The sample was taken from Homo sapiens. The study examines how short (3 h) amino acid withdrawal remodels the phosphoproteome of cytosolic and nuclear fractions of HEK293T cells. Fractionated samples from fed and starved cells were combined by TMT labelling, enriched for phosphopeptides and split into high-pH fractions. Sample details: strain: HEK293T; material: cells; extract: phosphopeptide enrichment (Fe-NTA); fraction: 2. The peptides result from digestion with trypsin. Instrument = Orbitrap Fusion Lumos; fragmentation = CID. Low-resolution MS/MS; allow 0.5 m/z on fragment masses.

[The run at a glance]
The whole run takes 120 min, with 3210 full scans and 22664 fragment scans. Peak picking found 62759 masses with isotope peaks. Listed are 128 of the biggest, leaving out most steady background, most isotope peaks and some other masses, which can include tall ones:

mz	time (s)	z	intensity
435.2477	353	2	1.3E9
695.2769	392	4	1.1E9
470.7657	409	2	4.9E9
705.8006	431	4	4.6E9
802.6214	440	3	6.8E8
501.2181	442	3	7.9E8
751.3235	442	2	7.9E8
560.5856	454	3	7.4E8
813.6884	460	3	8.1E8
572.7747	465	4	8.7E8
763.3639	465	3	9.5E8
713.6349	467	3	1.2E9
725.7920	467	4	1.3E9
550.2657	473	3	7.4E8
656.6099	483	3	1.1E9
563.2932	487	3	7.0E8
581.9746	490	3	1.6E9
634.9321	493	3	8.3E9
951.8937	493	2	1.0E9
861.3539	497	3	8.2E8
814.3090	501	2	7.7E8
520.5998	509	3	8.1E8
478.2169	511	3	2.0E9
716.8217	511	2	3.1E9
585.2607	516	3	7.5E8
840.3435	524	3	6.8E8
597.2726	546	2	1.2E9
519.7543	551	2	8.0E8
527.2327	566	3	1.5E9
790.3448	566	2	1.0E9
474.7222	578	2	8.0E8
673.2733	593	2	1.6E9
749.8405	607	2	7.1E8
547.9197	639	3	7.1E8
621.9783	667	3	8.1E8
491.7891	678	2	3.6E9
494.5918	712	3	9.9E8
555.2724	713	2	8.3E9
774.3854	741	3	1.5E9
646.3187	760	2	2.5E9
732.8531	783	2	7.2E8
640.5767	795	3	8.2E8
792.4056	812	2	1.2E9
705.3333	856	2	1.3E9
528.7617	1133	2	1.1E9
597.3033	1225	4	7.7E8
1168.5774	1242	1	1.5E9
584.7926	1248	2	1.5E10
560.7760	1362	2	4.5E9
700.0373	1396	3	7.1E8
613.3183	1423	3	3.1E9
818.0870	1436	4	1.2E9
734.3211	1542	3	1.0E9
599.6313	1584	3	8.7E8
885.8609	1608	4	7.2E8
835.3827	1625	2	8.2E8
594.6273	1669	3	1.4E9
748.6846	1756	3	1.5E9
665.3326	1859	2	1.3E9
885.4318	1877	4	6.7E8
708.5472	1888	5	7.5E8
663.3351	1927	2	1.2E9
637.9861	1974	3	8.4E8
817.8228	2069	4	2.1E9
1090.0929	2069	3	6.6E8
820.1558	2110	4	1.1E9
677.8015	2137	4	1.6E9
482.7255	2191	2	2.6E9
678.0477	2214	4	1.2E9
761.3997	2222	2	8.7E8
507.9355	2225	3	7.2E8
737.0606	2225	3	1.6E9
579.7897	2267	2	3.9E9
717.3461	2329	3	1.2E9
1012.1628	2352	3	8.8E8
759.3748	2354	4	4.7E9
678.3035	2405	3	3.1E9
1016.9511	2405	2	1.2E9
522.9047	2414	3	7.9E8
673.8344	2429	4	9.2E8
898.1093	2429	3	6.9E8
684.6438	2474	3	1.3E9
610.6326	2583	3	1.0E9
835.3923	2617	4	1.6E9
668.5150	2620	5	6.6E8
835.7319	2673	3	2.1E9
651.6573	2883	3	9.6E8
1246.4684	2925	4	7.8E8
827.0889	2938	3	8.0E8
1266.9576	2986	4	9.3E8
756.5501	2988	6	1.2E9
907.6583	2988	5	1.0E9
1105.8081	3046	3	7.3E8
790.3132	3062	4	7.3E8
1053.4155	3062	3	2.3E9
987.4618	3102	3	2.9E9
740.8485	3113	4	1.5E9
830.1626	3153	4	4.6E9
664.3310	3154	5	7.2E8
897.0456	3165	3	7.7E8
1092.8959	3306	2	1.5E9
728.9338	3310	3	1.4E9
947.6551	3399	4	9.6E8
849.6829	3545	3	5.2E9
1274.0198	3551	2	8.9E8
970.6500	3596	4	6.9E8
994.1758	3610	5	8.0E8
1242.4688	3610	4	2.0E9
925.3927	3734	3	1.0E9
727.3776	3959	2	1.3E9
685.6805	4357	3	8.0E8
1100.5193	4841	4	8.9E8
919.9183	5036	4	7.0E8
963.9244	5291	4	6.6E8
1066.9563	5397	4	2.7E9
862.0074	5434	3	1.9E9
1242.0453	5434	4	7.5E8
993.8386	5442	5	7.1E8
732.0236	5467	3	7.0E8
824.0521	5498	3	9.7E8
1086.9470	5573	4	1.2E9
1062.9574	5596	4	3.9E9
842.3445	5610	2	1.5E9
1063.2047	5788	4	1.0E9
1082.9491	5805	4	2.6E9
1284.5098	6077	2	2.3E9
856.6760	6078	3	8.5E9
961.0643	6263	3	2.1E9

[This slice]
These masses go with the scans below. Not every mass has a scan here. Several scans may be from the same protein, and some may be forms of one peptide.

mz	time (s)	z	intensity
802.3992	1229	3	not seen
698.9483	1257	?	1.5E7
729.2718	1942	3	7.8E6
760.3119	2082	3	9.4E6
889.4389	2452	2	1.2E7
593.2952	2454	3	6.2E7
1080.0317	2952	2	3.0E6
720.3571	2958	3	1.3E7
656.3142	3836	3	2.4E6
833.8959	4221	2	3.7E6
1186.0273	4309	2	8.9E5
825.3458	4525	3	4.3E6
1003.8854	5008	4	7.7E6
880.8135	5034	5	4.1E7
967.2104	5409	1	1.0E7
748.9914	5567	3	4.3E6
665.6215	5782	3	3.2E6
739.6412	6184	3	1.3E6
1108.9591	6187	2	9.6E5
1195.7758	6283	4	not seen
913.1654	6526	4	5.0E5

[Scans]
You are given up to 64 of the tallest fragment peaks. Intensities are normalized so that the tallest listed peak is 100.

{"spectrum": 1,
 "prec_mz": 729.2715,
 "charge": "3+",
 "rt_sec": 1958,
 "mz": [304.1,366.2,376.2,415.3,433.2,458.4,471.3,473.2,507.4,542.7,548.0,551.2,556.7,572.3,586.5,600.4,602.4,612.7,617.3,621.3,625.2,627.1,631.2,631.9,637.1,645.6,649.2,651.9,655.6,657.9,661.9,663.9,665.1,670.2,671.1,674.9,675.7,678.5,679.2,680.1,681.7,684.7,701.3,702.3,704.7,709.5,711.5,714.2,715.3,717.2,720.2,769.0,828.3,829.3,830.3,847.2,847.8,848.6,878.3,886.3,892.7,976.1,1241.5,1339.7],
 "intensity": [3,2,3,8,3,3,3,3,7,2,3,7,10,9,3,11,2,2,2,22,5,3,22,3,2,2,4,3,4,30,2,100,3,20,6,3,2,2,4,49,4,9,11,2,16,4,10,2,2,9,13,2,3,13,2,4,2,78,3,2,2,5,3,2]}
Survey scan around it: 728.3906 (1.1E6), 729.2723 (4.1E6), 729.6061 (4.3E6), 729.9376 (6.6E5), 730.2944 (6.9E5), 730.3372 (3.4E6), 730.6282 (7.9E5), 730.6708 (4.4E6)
Possible peptides: unidentified

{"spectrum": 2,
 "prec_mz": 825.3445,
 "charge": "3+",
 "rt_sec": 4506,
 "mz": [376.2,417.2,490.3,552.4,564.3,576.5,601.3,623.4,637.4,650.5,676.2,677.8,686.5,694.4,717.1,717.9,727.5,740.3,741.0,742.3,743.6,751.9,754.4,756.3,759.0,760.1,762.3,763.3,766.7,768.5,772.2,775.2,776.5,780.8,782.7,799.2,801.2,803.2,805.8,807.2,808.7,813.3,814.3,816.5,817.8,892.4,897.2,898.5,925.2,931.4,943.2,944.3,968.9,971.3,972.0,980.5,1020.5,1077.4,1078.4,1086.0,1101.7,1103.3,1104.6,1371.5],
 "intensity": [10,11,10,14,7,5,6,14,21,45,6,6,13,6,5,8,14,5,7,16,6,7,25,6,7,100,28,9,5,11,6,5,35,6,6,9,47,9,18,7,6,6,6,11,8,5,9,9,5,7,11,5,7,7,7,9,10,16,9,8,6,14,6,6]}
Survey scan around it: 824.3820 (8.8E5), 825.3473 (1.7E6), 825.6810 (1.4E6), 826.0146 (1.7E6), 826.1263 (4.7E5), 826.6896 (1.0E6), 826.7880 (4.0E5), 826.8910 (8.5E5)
Possible peptides:
1) [+229.1629]-TVDS[+79.9663]QGPT[+79.9663]PVC[+57.0215]T[+79.9663]PTFLER (uncertain, 60%)
2) [+229.1629]-T[+79.9663]VDSQGPT[+79.9663]PVC[+57.0215]T[+79.9663]PTFLER (outside chance, 30%)
Protein: MKI67 FHA domain-interacting nucleolar phosphoprotein (NIFK, Q9BYG3)
Annotation, assuming the first: {"y(10)++": 650.5, "y(6)": 762.3, "b(10)-H3PO4++": 637.4, "y(8)": 1103.3, "b(10)++": 686.5, "y(3)": 417.2, "y(7)": 943.2, "b(15)-H2O++": 1020.5, "b(6)-H3PO4": 799.2, "b(6)": 897.2, "y(6) isotope": 763.3, "b(15)-H3PO4++": 980.5, "b(16)++": 1086.0, "y(13)++": 817.8, "y(10)-H3PO4++": 601.3, "b(10)": 1371.5, "y(13)-H2O++": 808.7, "y(12)-H3PO4++": 740.3, "y(7) isotope": 944.3, "b(11)-H3PO4++": 717.1, "y(7)-H2O": 925.2}

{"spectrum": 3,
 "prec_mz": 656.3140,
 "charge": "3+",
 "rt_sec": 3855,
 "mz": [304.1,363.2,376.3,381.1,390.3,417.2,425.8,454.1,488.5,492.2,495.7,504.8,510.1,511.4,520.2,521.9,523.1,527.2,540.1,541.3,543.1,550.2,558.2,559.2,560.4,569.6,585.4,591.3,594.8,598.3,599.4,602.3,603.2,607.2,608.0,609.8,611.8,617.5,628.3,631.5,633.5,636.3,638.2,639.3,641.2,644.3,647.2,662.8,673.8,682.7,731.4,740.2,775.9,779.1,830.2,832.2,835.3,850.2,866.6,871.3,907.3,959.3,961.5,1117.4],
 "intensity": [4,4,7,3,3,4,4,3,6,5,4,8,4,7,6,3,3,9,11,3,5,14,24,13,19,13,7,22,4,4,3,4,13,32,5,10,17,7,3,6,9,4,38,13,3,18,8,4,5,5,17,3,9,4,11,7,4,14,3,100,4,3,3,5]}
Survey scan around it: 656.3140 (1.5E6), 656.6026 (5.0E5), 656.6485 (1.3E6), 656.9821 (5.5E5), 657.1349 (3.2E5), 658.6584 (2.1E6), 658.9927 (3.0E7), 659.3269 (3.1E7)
Possible peptides:
1) [+229.1629]-EVS[+79.9663]PGAGTEVQDALER (secure, 99%)
Protein: NAD(+) hydrolase SARM1 (SARM1, Q6SZW1)
Annotation: {"b(3)-H2O": 607.2, "b(9)-H2O++": 560.4, "y(6) or b(12)-H2O++": 731.4, "y(10)-H2O++": 550.2, "b(6)": 850.2, "y(5)": 603.2, "b(10)-H3PO4++ or b(9)++": 569.6, "y(7)": 830.2, "b(10)-H2O++": 609.8, "b(11)-H3PO4++": 633.5, "b(13)++": 775.9, "b(3)-H3PO4": 527.2, "b(9)-H3PO4++": 520.2, "y(10)": 1117.4, "b(11)++": 682.7, "y(2)": 304.1, "y(3)": 417.2, "b(5)": 779.1, "y(11)++": 594.8, "b(7)": 907.3, "y(8)": 959.3}

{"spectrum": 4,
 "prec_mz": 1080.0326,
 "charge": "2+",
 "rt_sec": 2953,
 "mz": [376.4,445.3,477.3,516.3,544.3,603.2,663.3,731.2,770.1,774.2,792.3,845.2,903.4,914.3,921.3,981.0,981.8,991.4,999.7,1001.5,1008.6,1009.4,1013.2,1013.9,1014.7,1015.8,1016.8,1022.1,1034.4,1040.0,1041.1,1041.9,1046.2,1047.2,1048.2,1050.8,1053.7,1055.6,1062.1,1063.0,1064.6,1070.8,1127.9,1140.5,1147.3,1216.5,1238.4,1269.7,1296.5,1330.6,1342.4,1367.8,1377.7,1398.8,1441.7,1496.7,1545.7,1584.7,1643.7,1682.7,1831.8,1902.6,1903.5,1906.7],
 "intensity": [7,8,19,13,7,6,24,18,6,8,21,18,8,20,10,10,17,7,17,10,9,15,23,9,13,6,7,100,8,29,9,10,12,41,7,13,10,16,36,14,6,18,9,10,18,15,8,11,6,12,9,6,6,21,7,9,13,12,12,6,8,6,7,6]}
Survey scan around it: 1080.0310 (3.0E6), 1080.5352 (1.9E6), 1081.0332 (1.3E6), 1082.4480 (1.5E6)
Possible peptides:
1) [+229.1629]-NTASQNS[+79.9663]ILEEGETK[+229.1629] (secure, 99%)
Protein: Disks large-associated protein 5 (DLGAP5, Q15398)
Annotation: {"y(4)": 663.3, "y(5)": 792.3, "b(11)-H3PO4": 1398.8, "b(7)-H3PO4": 914.3, "y(2)": 477.3, "b(6)": 845.2, "y(8)": 1147.3, "prec-H2O++": 1070.8, "b(5)": 731.2, "y(9)-H3PO4": 1216.5, "b(3)": 516.3, "y(12)-H3PO4": 1545.7, "y(10)-H3PO4": 1330.6, "b(13)-H3PO4": 1584.7, "y(12)": 1643.7, "b(10)-H3PO4": 1269.7, "y(6)": 921.3, "b(9)-H3PO4": 1140.5, "b(11)": 1496.7, "y(5)-H2O": 774.2, "b(2)": 445.3, "b(9)": 1238.4, "y(6)-H2O": 903.4, "y(7)": 1034.4, "y(1)": 376.4, "b(13)": 1682.7, "b(10)": 1367.8, "y(9)-H2O": 1296.5, "b(4)": 603.2}

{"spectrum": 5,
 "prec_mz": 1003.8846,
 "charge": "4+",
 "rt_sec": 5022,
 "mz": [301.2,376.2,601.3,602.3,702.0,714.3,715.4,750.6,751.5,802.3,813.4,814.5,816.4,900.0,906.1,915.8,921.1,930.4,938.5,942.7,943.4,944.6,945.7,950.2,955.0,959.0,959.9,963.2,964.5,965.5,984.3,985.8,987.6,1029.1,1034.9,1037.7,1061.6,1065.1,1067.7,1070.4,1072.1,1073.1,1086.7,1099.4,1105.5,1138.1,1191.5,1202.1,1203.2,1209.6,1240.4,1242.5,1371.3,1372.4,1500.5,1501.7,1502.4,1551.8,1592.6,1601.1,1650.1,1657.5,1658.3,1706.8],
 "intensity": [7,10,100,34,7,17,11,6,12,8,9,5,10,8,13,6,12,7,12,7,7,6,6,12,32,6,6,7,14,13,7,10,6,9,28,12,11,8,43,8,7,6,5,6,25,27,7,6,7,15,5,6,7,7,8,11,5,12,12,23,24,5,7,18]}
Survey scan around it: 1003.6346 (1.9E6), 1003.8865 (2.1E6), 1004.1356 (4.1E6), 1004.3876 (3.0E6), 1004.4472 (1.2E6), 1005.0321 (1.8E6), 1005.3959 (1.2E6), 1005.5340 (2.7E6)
Possible peptides: no peptide assigned

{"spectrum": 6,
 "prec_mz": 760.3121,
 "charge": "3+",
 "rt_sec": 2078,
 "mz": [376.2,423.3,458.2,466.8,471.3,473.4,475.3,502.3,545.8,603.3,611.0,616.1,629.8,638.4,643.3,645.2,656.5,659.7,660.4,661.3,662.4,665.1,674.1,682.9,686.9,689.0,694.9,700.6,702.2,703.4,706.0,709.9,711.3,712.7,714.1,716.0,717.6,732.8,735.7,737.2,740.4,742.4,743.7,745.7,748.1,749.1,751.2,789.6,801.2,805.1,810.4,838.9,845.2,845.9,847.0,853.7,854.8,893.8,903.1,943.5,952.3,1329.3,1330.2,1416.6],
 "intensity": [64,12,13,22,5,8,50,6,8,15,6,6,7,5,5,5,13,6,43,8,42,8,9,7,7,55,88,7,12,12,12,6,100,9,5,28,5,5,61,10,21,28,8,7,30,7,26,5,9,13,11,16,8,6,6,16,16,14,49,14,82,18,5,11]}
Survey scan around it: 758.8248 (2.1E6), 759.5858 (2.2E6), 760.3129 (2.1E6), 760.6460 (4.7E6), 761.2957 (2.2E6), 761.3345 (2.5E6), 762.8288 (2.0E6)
Possible peptides:
1) [+229.1629]-LDS[+79.9663]S[+79.9663]DS[+79.9663]DSASGQGQVK[+229.1629] (uncertain, 60%)
2) [+229.1629]-LDSS[+79.9663]DS[+79.9663]DS[+79.9663]ASGQGQVK[+229.1629] (outside chance, 15%)
3) [+229.1629]-LDS[+79.9663]S[+79.9663]DSDS[+79.9663]ASGQGQVK[+229.1629] (outside chance, 10%)
4) [+229.1629]-LDS[+79.9663]SDS[+79.9663]DS[+79.9663]ASGQGQVK[+229.1629] (outside chance, 5%)
Protein: snRNA-activating protein complex subunit 1 (SNAPC1, Q16533)
Annotation, assuming the first: {"b(15)++": 952.3, "y(1)": 376.2, "y(2)": 475.3, "b(14)++": 903.1, "y(4)": 660.4, "y(7)++": 466.8, "b(9)-H2O": 1329.3, "b(14)-H3PO4++": 853.7, "b(13)++": 838.9, "y(3) or y(10)++": 603.3, "b(15)-H2O++": 943.5, "b(14)-H2O++": 893.8, "b(2)": 458.2, "y(6)++": 423.3, "b(12)++": 810.4, "b(11)-H2O++": 737.2, "b(12)-H2O++": 801.2, "b(9)++": 674.1, "b(9)-H2O++": 665.1, "y(4) isotope": 661.3, "y(9)++": 545.8, "b(8)-H2O++": 629.8, "y(11)++": 686.9, "y(8)++": 502.3, "y(4)-NH3": 643.3, "b(9)-H2O isotope": 1330.2, "b(10)++": 717.6}

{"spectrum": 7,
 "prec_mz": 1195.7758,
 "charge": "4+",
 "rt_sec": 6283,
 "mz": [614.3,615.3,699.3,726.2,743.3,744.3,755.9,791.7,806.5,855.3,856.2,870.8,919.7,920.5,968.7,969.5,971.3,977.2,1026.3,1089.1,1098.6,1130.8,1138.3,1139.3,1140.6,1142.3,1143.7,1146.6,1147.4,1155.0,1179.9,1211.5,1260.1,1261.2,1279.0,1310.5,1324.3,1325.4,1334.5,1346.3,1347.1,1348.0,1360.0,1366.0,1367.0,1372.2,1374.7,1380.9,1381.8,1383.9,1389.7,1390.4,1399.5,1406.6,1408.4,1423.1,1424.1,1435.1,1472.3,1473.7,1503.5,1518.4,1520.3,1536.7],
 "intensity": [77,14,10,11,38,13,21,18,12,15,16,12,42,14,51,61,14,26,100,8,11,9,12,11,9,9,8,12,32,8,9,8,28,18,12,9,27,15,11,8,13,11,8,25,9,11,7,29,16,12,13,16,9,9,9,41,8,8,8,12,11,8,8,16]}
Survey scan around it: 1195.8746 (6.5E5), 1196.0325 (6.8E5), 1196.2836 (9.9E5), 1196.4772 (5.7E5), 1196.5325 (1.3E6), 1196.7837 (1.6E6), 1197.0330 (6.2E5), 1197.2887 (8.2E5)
Possible peptides:
1) [+229.1629]-SDAS[+79.9663]REELAELAQQVNPEEIQLGEDEDEDEMDLEPNEVR (favoured, 65%)
2) [+229.1629]-S[+79.9663]DASREELAELAQQVNPEEIQLGEDEDEDEMDLEPNEVR (outside chance, 35%)
Protein: Pre-mRNA-splicing factor SYF1 (XAB2, Q9HCS7)
Annotation, assuming the first: {"b(16)++": 1026.3, "y(5)": 614.3, "b(15)++": 968.7, "b(14)++ or b(15)-H3PO4++": 919.7, "y(6)": 743.3, "b(22)++": 1380.9, "b(20)++": 1260.1, "b(21)++": 1324.3, "y(23)++": 1366.0, "b(11)++": 755.9, "y(7)": 856.2, "b(13)++": 855.3, "y(8)": 971.3, "y(5) isotope": 615.3, "y(6) isotope": 744.3, "b(24)++": 1473.7, "b(13)-H3PO4++": 806.5, "y(6)-NH3": 726.2, "b(10)++": 699.3, "b(23)-H3PO4++": 1360.0, "y(25)++": 1472.3, "y(11)": 1346.3, "b(20)-H3PO4++": 1211.5}

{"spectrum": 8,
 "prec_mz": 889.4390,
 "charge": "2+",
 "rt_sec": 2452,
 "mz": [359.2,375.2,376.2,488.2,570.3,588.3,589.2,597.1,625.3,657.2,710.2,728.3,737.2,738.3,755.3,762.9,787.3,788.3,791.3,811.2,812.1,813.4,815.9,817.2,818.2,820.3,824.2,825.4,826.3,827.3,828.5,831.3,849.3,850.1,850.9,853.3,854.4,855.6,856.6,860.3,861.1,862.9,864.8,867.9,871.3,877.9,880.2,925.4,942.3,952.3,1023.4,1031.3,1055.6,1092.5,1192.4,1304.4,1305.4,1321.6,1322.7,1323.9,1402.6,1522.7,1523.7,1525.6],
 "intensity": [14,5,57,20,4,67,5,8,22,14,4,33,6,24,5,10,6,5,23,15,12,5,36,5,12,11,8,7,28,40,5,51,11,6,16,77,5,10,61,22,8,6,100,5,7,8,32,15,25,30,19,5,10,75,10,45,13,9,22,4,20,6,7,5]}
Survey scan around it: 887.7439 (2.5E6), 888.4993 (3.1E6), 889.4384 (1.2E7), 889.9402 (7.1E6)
Possible peptides:
1) [+229.1629]-EEHLDVAS[+79.9663]PDK[+229.1629] (secure, 99%)
Protein: Lethal(3)malignant brain tumor-like protein 2 (L3MBTL2, Q969R5)
Annotation: {"b(5)": 853.3, "b(8)-H3PO4": 1092.5, "y(3)": 588.3, "y(1)": 376.2, "b(10)-H3PO4": 1304.4, "y(6)-H3PO4": 827.3, "y(5)-H3PO4": 728.3, "prec-H2O++": 880.2, "b(6)": 952.3, "y(5)": 826.3, "y(7)-H3PO4": 942.3, "b(4) or y(4)-NH3": 738.3, "b(3)": 625.3, "b(10)": 1402.6, "b(2)": 488.2, "b(7) or y(7)-NH3": 1023.4, "y(6)": 925.4, "y(4)-H3PO4": 657.2, "b(1) or y(1)-NH3": 359.2, "b(10)-H3PO4 isotope": 1305.4, "y(8)-H3PO4": 1055.6, "y(10)-H3PO4": 1321.6, "a(3)": 597.1, "y(4)-H2O": 737.2, "b(5) isotope": 854.4, "y(6)-H3PO4 isotope": 828.5, "y(3) isotope": 589.2, "y(4)": 755.3, "y(3)-H2O": 570.3}

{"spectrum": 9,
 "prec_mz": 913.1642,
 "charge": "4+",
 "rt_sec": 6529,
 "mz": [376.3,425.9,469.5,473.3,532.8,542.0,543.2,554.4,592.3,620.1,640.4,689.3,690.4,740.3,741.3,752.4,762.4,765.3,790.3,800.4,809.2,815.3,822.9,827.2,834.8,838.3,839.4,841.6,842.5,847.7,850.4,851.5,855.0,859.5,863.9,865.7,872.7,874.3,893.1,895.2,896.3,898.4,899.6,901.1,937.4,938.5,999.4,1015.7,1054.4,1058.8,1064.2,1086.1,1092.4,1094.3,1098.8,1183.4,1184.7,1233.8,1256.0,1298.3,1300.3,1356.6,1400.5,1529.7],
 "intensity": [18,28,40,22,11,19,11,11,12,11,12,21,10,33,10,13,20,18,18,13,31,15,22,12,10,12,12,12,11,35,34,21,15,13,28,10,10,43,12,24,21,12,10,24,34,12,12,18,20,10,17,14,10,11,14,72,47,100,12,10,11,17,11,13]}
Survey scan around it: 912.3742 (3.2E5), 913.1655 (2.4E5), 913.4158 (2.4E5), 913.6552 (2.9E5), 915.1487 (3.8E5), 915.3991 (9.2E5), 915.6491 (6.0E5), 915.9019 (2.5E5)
Possible peptides:
1) [+229.1629]-AEQS[+79.9663]ISEEPGWEEEEEELMGISPIS[+79.9663]PK[+229.1629] selected as M+1 (favoured, 80%)
2) [+229.1629]-AEQSIS[+79.9663]EEPGWEEEEEELMGISPIS[+79.9663]PK[+229.1629] selected as M+1 (outside chance, 20%)
Protein: BSD domain-containing protein 1 (BSDC1, Q9NW68)
Annotation, assuming the first: {"y(19)++": 1233.8, "b(8)": 1183.4, "y(19)-H3PO4++ or y(18)++": 1184.7, "y(6)++": 469.5, "y(6)": 937.4, "y(5)": 850.4, "b(5)-H3PO4": 740.3, "y(5)++": 425.9, "y(2)": 473.3, "y(5) isotope": 851.5, "b(7)": 1054.4, "y(1)": 376.3, "b(21)++": 1356.6, "y(5)-H3PO4": 752.4, "b(5)": 838.3, "y(3)": 640.4, "y(15)++": 999.4, "y(6) isotope": 938.5, "y(8)++": 554.4, "y(20)++": 1298.3, "b(5)-H3PO4 isotope": 741.3}

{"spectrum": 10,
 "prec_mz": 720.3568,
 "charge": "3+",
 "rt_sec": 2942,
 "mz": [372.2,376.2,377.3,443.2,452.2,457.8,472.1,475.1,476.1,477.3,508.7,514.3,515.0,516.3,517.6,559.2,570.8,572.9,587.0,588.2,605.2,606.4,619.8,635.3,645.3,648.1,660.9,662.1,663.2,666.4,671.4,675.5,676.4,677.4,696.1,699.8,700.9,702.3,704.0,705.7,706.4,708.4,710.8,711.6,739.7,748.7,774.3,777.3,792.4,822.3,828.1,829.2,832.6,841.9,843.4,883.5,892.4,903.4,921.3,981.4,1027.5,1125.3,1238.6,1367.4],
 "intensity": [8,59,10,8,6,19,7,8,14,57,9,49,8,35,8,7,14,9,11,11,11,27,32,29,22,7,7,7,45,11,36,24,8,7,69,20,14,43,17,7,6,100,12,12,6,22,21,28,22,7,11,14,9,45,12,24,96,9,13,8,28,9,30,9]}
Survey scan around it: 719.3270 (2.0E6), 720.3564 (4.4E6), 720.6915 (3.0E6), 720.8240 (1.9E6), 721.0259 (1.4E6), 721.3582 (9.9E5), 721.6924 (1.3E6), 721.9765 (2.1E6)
Same neutral mass as scan 4, at another charge and at about the same time. A modification may sit on another residue here, which would move the fragments between the two sites. Recurring here: scan 4's b(3), b(9), y(1), y(2), y(4) and y(5).
Possible peptides:
1) [+229.1629]-NTAS[+79.9663]QNSILEEGETK[+229.1629] (uncertain, 50%)
2) [+229.1629]-NTASQNS[+79.9663]ILEEGETK[+229.1629] (uncertain, 40%)
3) [+229.1629]-NT[+79.9663]ASQNSILEEGETK[+229.1629] (outside chance, 5%)
Protein: Disks large-associated protein 5 (DLGAP5, Q15398)
Annotation, assuming the first: {"b(14)++": 892.4, "y(1)": 376.2, "y(2)": 477.3, "b(8)-H3PO4++": 514.3, "y(4)": 663.2, "b(13)++": 841.9, "b(3)": 516.3, "b(9)++": 619.8, "b(9)": 1238.6, "b(10)-H3PO4++": 635.3, "b(12)++": 777.3, "b(8)-H3PO4": 1027.5, "y(3)": 606.4, "b(14)-H2O++": 883.5, "y(4)-H2O": 645.3, "y(5)": 792.4, "b(11)++": 748.7, "b(11)-H3PO4++": 699.8, "b(7)-H3PO4++": 457.8, "b(9)-H3PO4++": 570.8, "b(14)-H3PO4++": 843.4, "y(1) isotope": 377.3, "y(7)-H2O++": 508.7, "y(12)++": 822.3}

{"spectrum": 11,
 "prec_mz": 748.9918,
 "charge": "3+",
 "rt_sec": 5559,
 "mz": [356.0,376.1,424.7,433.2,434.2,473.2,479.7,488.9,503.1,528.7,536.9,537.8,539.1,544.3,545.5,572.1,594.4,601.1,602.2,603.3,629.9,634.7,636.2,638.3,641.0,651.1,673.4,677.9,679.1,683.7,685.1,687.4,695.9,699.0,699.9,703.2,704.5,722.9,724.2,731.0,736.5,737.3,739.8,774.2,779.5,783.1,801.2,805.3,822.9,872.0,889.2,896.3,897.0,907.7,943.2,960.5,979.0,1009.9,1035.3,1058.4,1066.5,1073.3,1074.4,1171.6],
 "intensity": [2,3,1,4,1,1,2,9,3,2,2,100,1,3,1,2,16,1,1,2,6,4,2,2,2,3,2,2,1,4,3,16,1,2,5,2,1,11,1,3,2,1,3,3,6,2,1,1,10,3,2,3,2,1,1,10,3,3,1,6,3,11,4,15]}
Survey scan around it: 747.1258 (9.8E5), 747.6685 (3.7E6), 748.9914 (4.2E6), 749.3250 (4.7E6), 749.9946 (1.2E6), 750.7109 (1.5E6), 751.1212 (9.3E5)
Possible peptides:
1) [+42.0106]-S[+79.9663]DEFSLADALPEHS[+79.9663]PAK[+229.1629] (secure, 98%)
Protein: MAPK-interacting and spindle-stabilizing protein-like (MAPK1IP1L, Q8NDC0)
Annotation: {"y(10)++": 687.4, "y(8)++": 594.4, "b(10)-H3PO4": 1073.3, "y(11)++": 722.9, "y(13)++": 822.9, "y(7)-H3PO4++ or y(6)++": 488.9, "y(12)++": 779.5, "y(9)++": 629.9, "b(9)": 1058.4, "b(11)++": 634.7, "y(1)": 376.1, "b(4)-H3PO4": 503.1, "y(14)++": 896.3, "b(7)": 872.0, "b(7)-H3PO4": 774.2, "y(3)": 544.3, "b(6)-H2O": 783.1, "b(8)-H3PO4": 889.2, "y(3) isotope": 545.5}

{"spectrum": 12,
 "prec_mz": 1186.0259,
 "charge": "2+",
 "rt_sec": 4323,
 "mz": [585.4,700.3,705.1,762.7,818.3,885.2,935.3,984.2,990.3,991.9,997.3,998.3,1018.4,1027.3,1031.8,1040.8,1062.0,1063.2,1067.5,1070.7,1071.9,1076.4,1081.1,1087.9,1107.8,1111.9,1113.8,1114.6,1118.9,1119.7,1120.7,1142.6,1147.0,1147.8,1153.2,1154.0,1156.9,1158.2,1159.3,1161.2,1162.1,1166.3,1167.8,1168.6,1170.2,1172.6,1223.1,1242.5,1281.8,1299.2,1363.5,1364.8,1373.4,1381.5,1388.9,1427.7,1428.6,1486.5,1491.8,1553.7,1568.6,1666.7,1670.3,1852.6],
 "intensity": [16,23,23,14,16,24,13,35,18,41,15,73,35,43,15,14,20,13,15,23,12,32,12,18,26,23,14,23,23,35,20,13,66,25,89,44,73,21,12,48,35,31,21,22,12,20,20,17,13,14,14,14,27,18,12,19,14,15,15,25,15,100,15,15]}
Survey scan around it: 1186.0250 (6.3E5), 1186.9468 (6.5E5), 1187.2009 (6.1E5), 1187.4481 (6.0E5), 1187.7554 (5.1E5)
Possible peptides:
1) [+229.1629]-NLQDGQIS[+79.9663]DTGDLGEDIASN (favoured, 70%)
2) [+229.1629]-NLQDGQISDT[+79.9663]GDLGEDIASN (outside chance, 20%)
Protein: Kinesin-like protein KIF21A (KIF21A, Q7Z4S6)
Annotation, assuming the first: {"b(13)": 1666.7, "b(7)": 998.3, "y(13)": 1373.4, "b(12)": 1553.7, "b(6)": 885.2, "y(7)": 705.1, "b(4)": 700.3, "b(10)": 1381.5, "y(10)": 990.3, "b(3)": 585.4, "y(8)": 818.3, "y(14)": 1486.5, "b(8)-H3PO4": 1067.5, "b(15)": 1852.6, "b(13)-H3PO4": 1568.6, "b(10)-H2O": 1363.5}

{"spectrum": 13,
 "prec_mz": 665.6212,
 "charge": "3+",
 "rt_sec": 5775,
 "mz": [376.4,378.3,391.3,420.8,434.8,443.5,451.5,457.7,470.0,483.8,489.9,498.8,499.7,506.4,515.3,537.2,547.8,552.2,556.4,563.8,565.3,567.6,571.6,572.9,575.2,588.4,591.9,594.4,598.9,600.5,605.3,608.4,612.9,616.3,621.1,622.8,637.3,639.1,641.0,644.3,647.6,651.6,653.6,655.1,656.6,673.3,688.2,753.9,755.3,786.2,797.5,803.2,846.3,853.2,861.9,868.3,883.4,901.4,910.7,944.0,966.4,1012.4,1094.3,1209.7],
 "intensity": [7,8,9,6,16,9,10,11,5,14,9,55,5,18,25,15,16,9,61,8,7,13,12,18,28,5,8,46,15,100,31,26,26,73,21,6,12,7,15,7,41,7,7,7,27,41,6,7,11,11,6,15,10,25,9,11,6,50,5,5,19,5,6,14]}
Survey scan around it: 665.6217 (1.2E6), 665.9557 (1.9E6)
Possible peptides:
1) [+229.1629]-DLLS[+79.9663]DLQDIS[+79.9663]DSER (uncertain, 60%)
2) [+229.1629]-DLLS[+79.9663]DLQDISDS[+79.9663]ER (uncertain, 40%)
Protein: Cyclin-dependent kinase 11B (CDK11B, P21127) (or a close relative)
Annotation, assuming the first: {"b(8)-H3PO4++": 556.4, "b(7)-H3PO4++": 498.8, "y(7)": 901.4, "y(5)": 673.3, "b(8)++": 605.3, "y(5)-H3PO4": 575.2, "b(9)-H3PO4++": 612.9, "y(8)++": 515.3, "b(6)": 966.4, "y(4)": 506.4, "b(7)++": 547.8, "b(11)++": 803.2, "b(8)": 1209.7, "b(3)": 571.6, "y(6)": 786.2, "y(7)++": 451.5, "b(12)++": 846.3, "y(3)": 391.3, "b(13)-H3PO4++": 861.9, "b(11)-H3PO4++": 753.9, "b(12)-H3PO4++": 797.5, "y(7)-H2O": 883.4, "y(8)-NH3": 1012.4}

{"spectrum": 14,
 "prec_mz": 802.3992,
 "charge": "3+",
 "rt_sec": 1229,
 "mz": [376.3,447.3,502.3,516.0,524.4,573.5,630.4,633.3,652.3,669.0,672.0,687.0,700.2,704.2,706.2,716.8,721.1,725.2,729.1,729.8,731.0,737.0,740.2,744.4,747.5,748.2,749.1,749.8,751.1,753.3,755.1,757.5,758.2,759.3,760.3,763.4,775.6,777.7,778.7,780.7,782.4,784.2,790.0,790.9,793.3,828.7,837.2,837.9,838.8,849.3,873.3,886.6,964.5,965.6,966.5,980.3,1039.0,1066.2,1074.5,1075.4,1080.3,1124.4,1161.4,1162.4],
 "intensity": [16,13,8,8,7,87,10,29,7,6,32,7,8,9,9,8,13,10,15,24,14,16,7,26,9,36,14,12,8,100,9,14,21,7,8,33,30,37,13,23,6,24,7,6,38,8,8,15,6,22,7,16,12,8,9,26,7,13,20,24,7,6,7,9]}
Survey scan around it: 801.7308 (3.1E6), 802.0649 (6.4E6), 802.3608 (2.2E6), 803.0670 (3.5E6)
Possible peptides:
1) [+229.1629]-SVAGK[+229.1629]EDNT[+79.9663]DTDQEK[+229.1629] selected as M+1 (favoured, 80%)
2) none of these (outside chance, 20%)
Protein: Kinesin-like protein KIF21A (KIF21A, Q7Z4S6), if the peptide is right
Annotation: {"b(7)++ or y(7)++": 573.5, "y(4)": 748.2, "b(9)-H3PO4++": 672.0, "y(3)": 633.3, "y(5)": 849.3, "y(1)": 376.3, "b(12)++": 886.6, "y(4) isotope": 749.1, "b(9)++": 721.1, "y(6)": 964.5, "y(8)++ or b(8)++": 630.4, "b(6)++": 516.0, "b(11)++": 828.7, "y(6) isotope": 965.6, "y(8)-H3PO4": 1161.4, "y(7)-H3PO4++": 524.4}

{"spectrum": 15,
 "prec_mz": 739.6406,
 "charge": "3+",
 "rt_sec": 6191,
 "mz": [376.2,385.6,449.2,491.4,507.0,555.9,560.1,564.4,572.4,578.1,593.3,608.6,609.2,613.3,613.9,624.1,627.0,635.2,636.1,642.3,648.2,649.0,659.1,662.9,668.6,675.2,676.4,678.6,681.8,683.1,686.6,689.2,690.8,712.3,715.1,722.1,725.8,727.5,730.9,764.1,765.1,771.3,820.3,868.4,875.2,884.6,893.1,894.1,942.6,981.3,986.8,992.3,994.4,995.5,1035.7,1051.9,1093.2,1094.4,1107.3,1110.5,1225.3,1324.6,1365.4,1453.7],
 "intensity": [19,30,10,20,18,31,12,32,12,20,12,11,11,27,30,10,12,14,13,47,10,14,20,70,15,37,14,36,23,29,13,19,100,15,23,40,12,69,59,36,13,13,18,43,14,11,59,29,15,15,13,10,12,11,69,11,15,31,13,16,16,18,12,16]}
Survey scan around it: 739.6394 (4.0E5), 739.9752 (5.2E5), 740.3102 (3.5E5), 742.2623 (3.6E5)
Possible peptides:
1) [+229.1629]-VDAS[+79.9663]GELEDVEWEDWE (probable, 90%)
Protein: BSD domain-containing protein 1 (BSDC1, Q9NW68)
Annotation: {"b(10)++": 662.9, "b(15)++": 1035.7, "b(11)++": 727.5, "y(6)": 893.1, "b(6)": 868.4, "y(5)": 764.1, "b(11)-H3PO4++": 678.6, "b(9)-H3PO4++": 564.4, "b(8)++": 555.9, "y(6) isotope": 894.1, "b(9)++": 613.3, "y(4)": 578.1, "b(8)-H3PO4++": 507.0, "b(12)++": 820.3, "b(10)": 1324.6, "b(9)": 1225.3, "b(11)": 1453.7, "b(8)": 1110.5, "b(14)++": 942.6, "b(7)": 981.3, "y(6)-H2O": 875.2, "b(12)-H3PO4++": 771.3, "y(8)": 1107.3, "y(5) isotope": 765.1, "y(4)-H2O": 560.1, "b(13)++": 884.6, "y(7)": 992.3, "y(3)": 449.2}

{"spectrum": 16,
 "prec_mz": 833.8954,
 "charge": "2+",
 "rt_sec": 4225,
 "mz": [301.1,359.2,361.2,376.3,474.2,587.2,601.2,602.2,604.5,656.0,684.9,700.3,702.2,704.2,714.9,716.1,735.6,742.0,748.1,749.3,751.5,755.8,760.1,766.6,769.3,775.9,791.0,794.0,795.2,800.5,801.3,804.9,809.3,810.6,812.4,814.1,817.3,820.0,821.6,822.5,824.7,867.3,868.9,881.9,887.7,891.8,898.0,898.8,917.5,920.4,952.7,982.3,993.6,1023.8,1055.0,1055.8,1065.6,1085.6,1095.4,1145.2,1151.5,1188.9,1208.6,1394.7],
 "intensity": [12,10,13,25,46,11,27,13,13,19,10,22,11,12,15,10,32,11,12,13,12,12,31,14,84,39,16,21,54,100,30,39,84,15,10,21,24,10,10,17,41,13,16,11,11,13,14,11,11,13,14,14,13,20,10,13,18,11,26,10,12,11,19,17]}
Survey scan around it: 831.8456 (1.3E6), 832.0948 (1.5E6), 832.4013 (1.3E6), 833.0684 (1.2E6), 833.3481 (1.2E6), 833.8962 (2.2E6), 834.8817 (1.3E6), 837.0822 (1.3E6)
Possible peptides:
1) [+229.1629]-EDLLS[+79.9663]PVQDADR (secure, 99%)
Protein: SLIT and NTRK-like protein 5 (SLITRK5, O94991)
Annotation: {"y(7)": 800.5, "b(5)-H3PO4": 769.3, "b(2)": 474.2, "prec-H2O++": 824.7, "y(7) isotope": 801.3, "b(4)": 700.3, "b(9)-H3PO4": 1208.6, "b(11)-H3PO4": 1394.7, "b(5)": 867.3, "y(5)": 604.5, "y(3)": 361.2, "b(3)": 587.2, "b(1)": 359.2}

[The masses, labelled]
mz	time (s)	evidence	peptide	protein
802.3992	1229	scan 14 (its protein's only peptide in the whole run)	[+229.1629]-SVAGK[+229.1629]EDNT[+79.9663]DTDQEK[+229.1629] selected as M+1 (uncertain)	KIF21A, if the peptide is right (rests on one peptide)
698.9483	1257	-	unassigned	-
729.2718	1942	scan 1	unassigned	-
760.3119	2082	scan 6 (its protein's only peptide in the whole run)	[+229.1629]-LDS[+79.9663]S[+79.9663]DS[+79.9663]DSASGQGQVK[+229.1629] (site uncertain)	SNAPC1 (rests on one peptide)
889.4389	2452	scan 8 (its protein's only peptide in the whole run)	[+229.1629]-EEHLDVAS[+79.9663]PDK[+229.1629]	L3MBTL2 (rests on one peptide)
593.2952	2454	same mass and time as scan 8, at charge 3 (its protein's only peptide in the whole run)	[+229.1629]-EEHLDVAS[+79.9663]PDK[+229.1629]	L3MBTL2 (rests on one peptide)
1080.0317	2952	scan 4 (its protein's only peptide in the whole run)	[+229.1629]-NTASQNS[+79.9663]ILEEGETK[+229.1629]	DLGAP5 (rests on one peptide)
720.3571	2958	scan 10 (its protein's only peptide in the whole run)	[+229.1629]-NTAS[+79.9663]QNSILEEGETK[+229.1629] (site uncertain)	DLGAP5 (rests on one peptide)
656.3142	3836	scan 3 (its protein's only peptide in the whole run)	[+229.1629]-EVS[+79.9663]PGAGTEVQDALER	SARM1 (rests on one peptide)
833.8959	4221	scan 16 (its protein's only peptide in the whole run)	[+229.1629]-EDLLS[+79.9663]PVQDADR	SLITRK5 (rests on one peptide)
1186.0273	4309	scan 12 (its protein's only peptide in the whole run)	[+229.1629]-NLQDGQIS[+79.9663]DTGDLGEDIASN (site uncertain)	KIF21A (rests on one peptide)
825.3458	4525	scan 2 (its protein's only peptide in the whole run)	[+229.1629]-TVDS[+79.9663]QGPT[+79.9663]PVC[+57.0215]T[+79.9663]PTFLER (site uncertain)	NIFK (rests on one peptide)
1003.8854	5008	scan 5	unassigned	-
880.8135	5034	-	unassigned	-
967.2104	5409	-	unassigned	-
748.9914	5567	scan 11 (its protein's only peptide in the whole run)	[+42.0106]-S[+79.9663]DEFSLADALPEHS[+79.9663]PAK[+229.1629]	MAPK1IP1L (rests on one peptide)
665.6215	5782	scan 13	[+229.1629]-DLLS[+79.9663]DLQDIS[+79.9663]DSER (site uncertain)	CDK11B (or a close relative)
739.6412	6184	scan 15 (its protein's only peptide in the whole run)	[+229.1629]-VDAS[+79.9663]GELEDVEWEDWE	BSDC1 (rests on one peptide)
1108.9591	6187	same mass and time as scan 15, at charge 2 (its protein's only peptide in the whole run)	[+229.1629]-VDAS[+79.9663]GELEDVEWEDWE	BSDC1 (rests on one peptide)
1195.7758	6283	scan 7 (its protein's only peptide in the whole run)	[+229.1629]-SDAS[+79.9663]REELAELAQQVNPEEIQLGEDEDEDEMDLEPNEVR (site uncertain)	XAB2 (rests on one peptide)
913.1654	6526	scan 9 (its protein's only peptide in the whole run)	[+229.1629]-AEQS[+79.9663]ISEEPGWEEEEEELMGISPIS[+79.9663]PK[+229.1629] selected as M+1 (site uncertain)	BSDC1 (rests on one peptide)

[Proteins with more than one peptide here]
- Scans 9 and 15: 2 peptides of BSD domain-containing protein 1 (BSDC1, Q9NW68). These scans cover residues 211-237 and 415-430 of its 430 residues.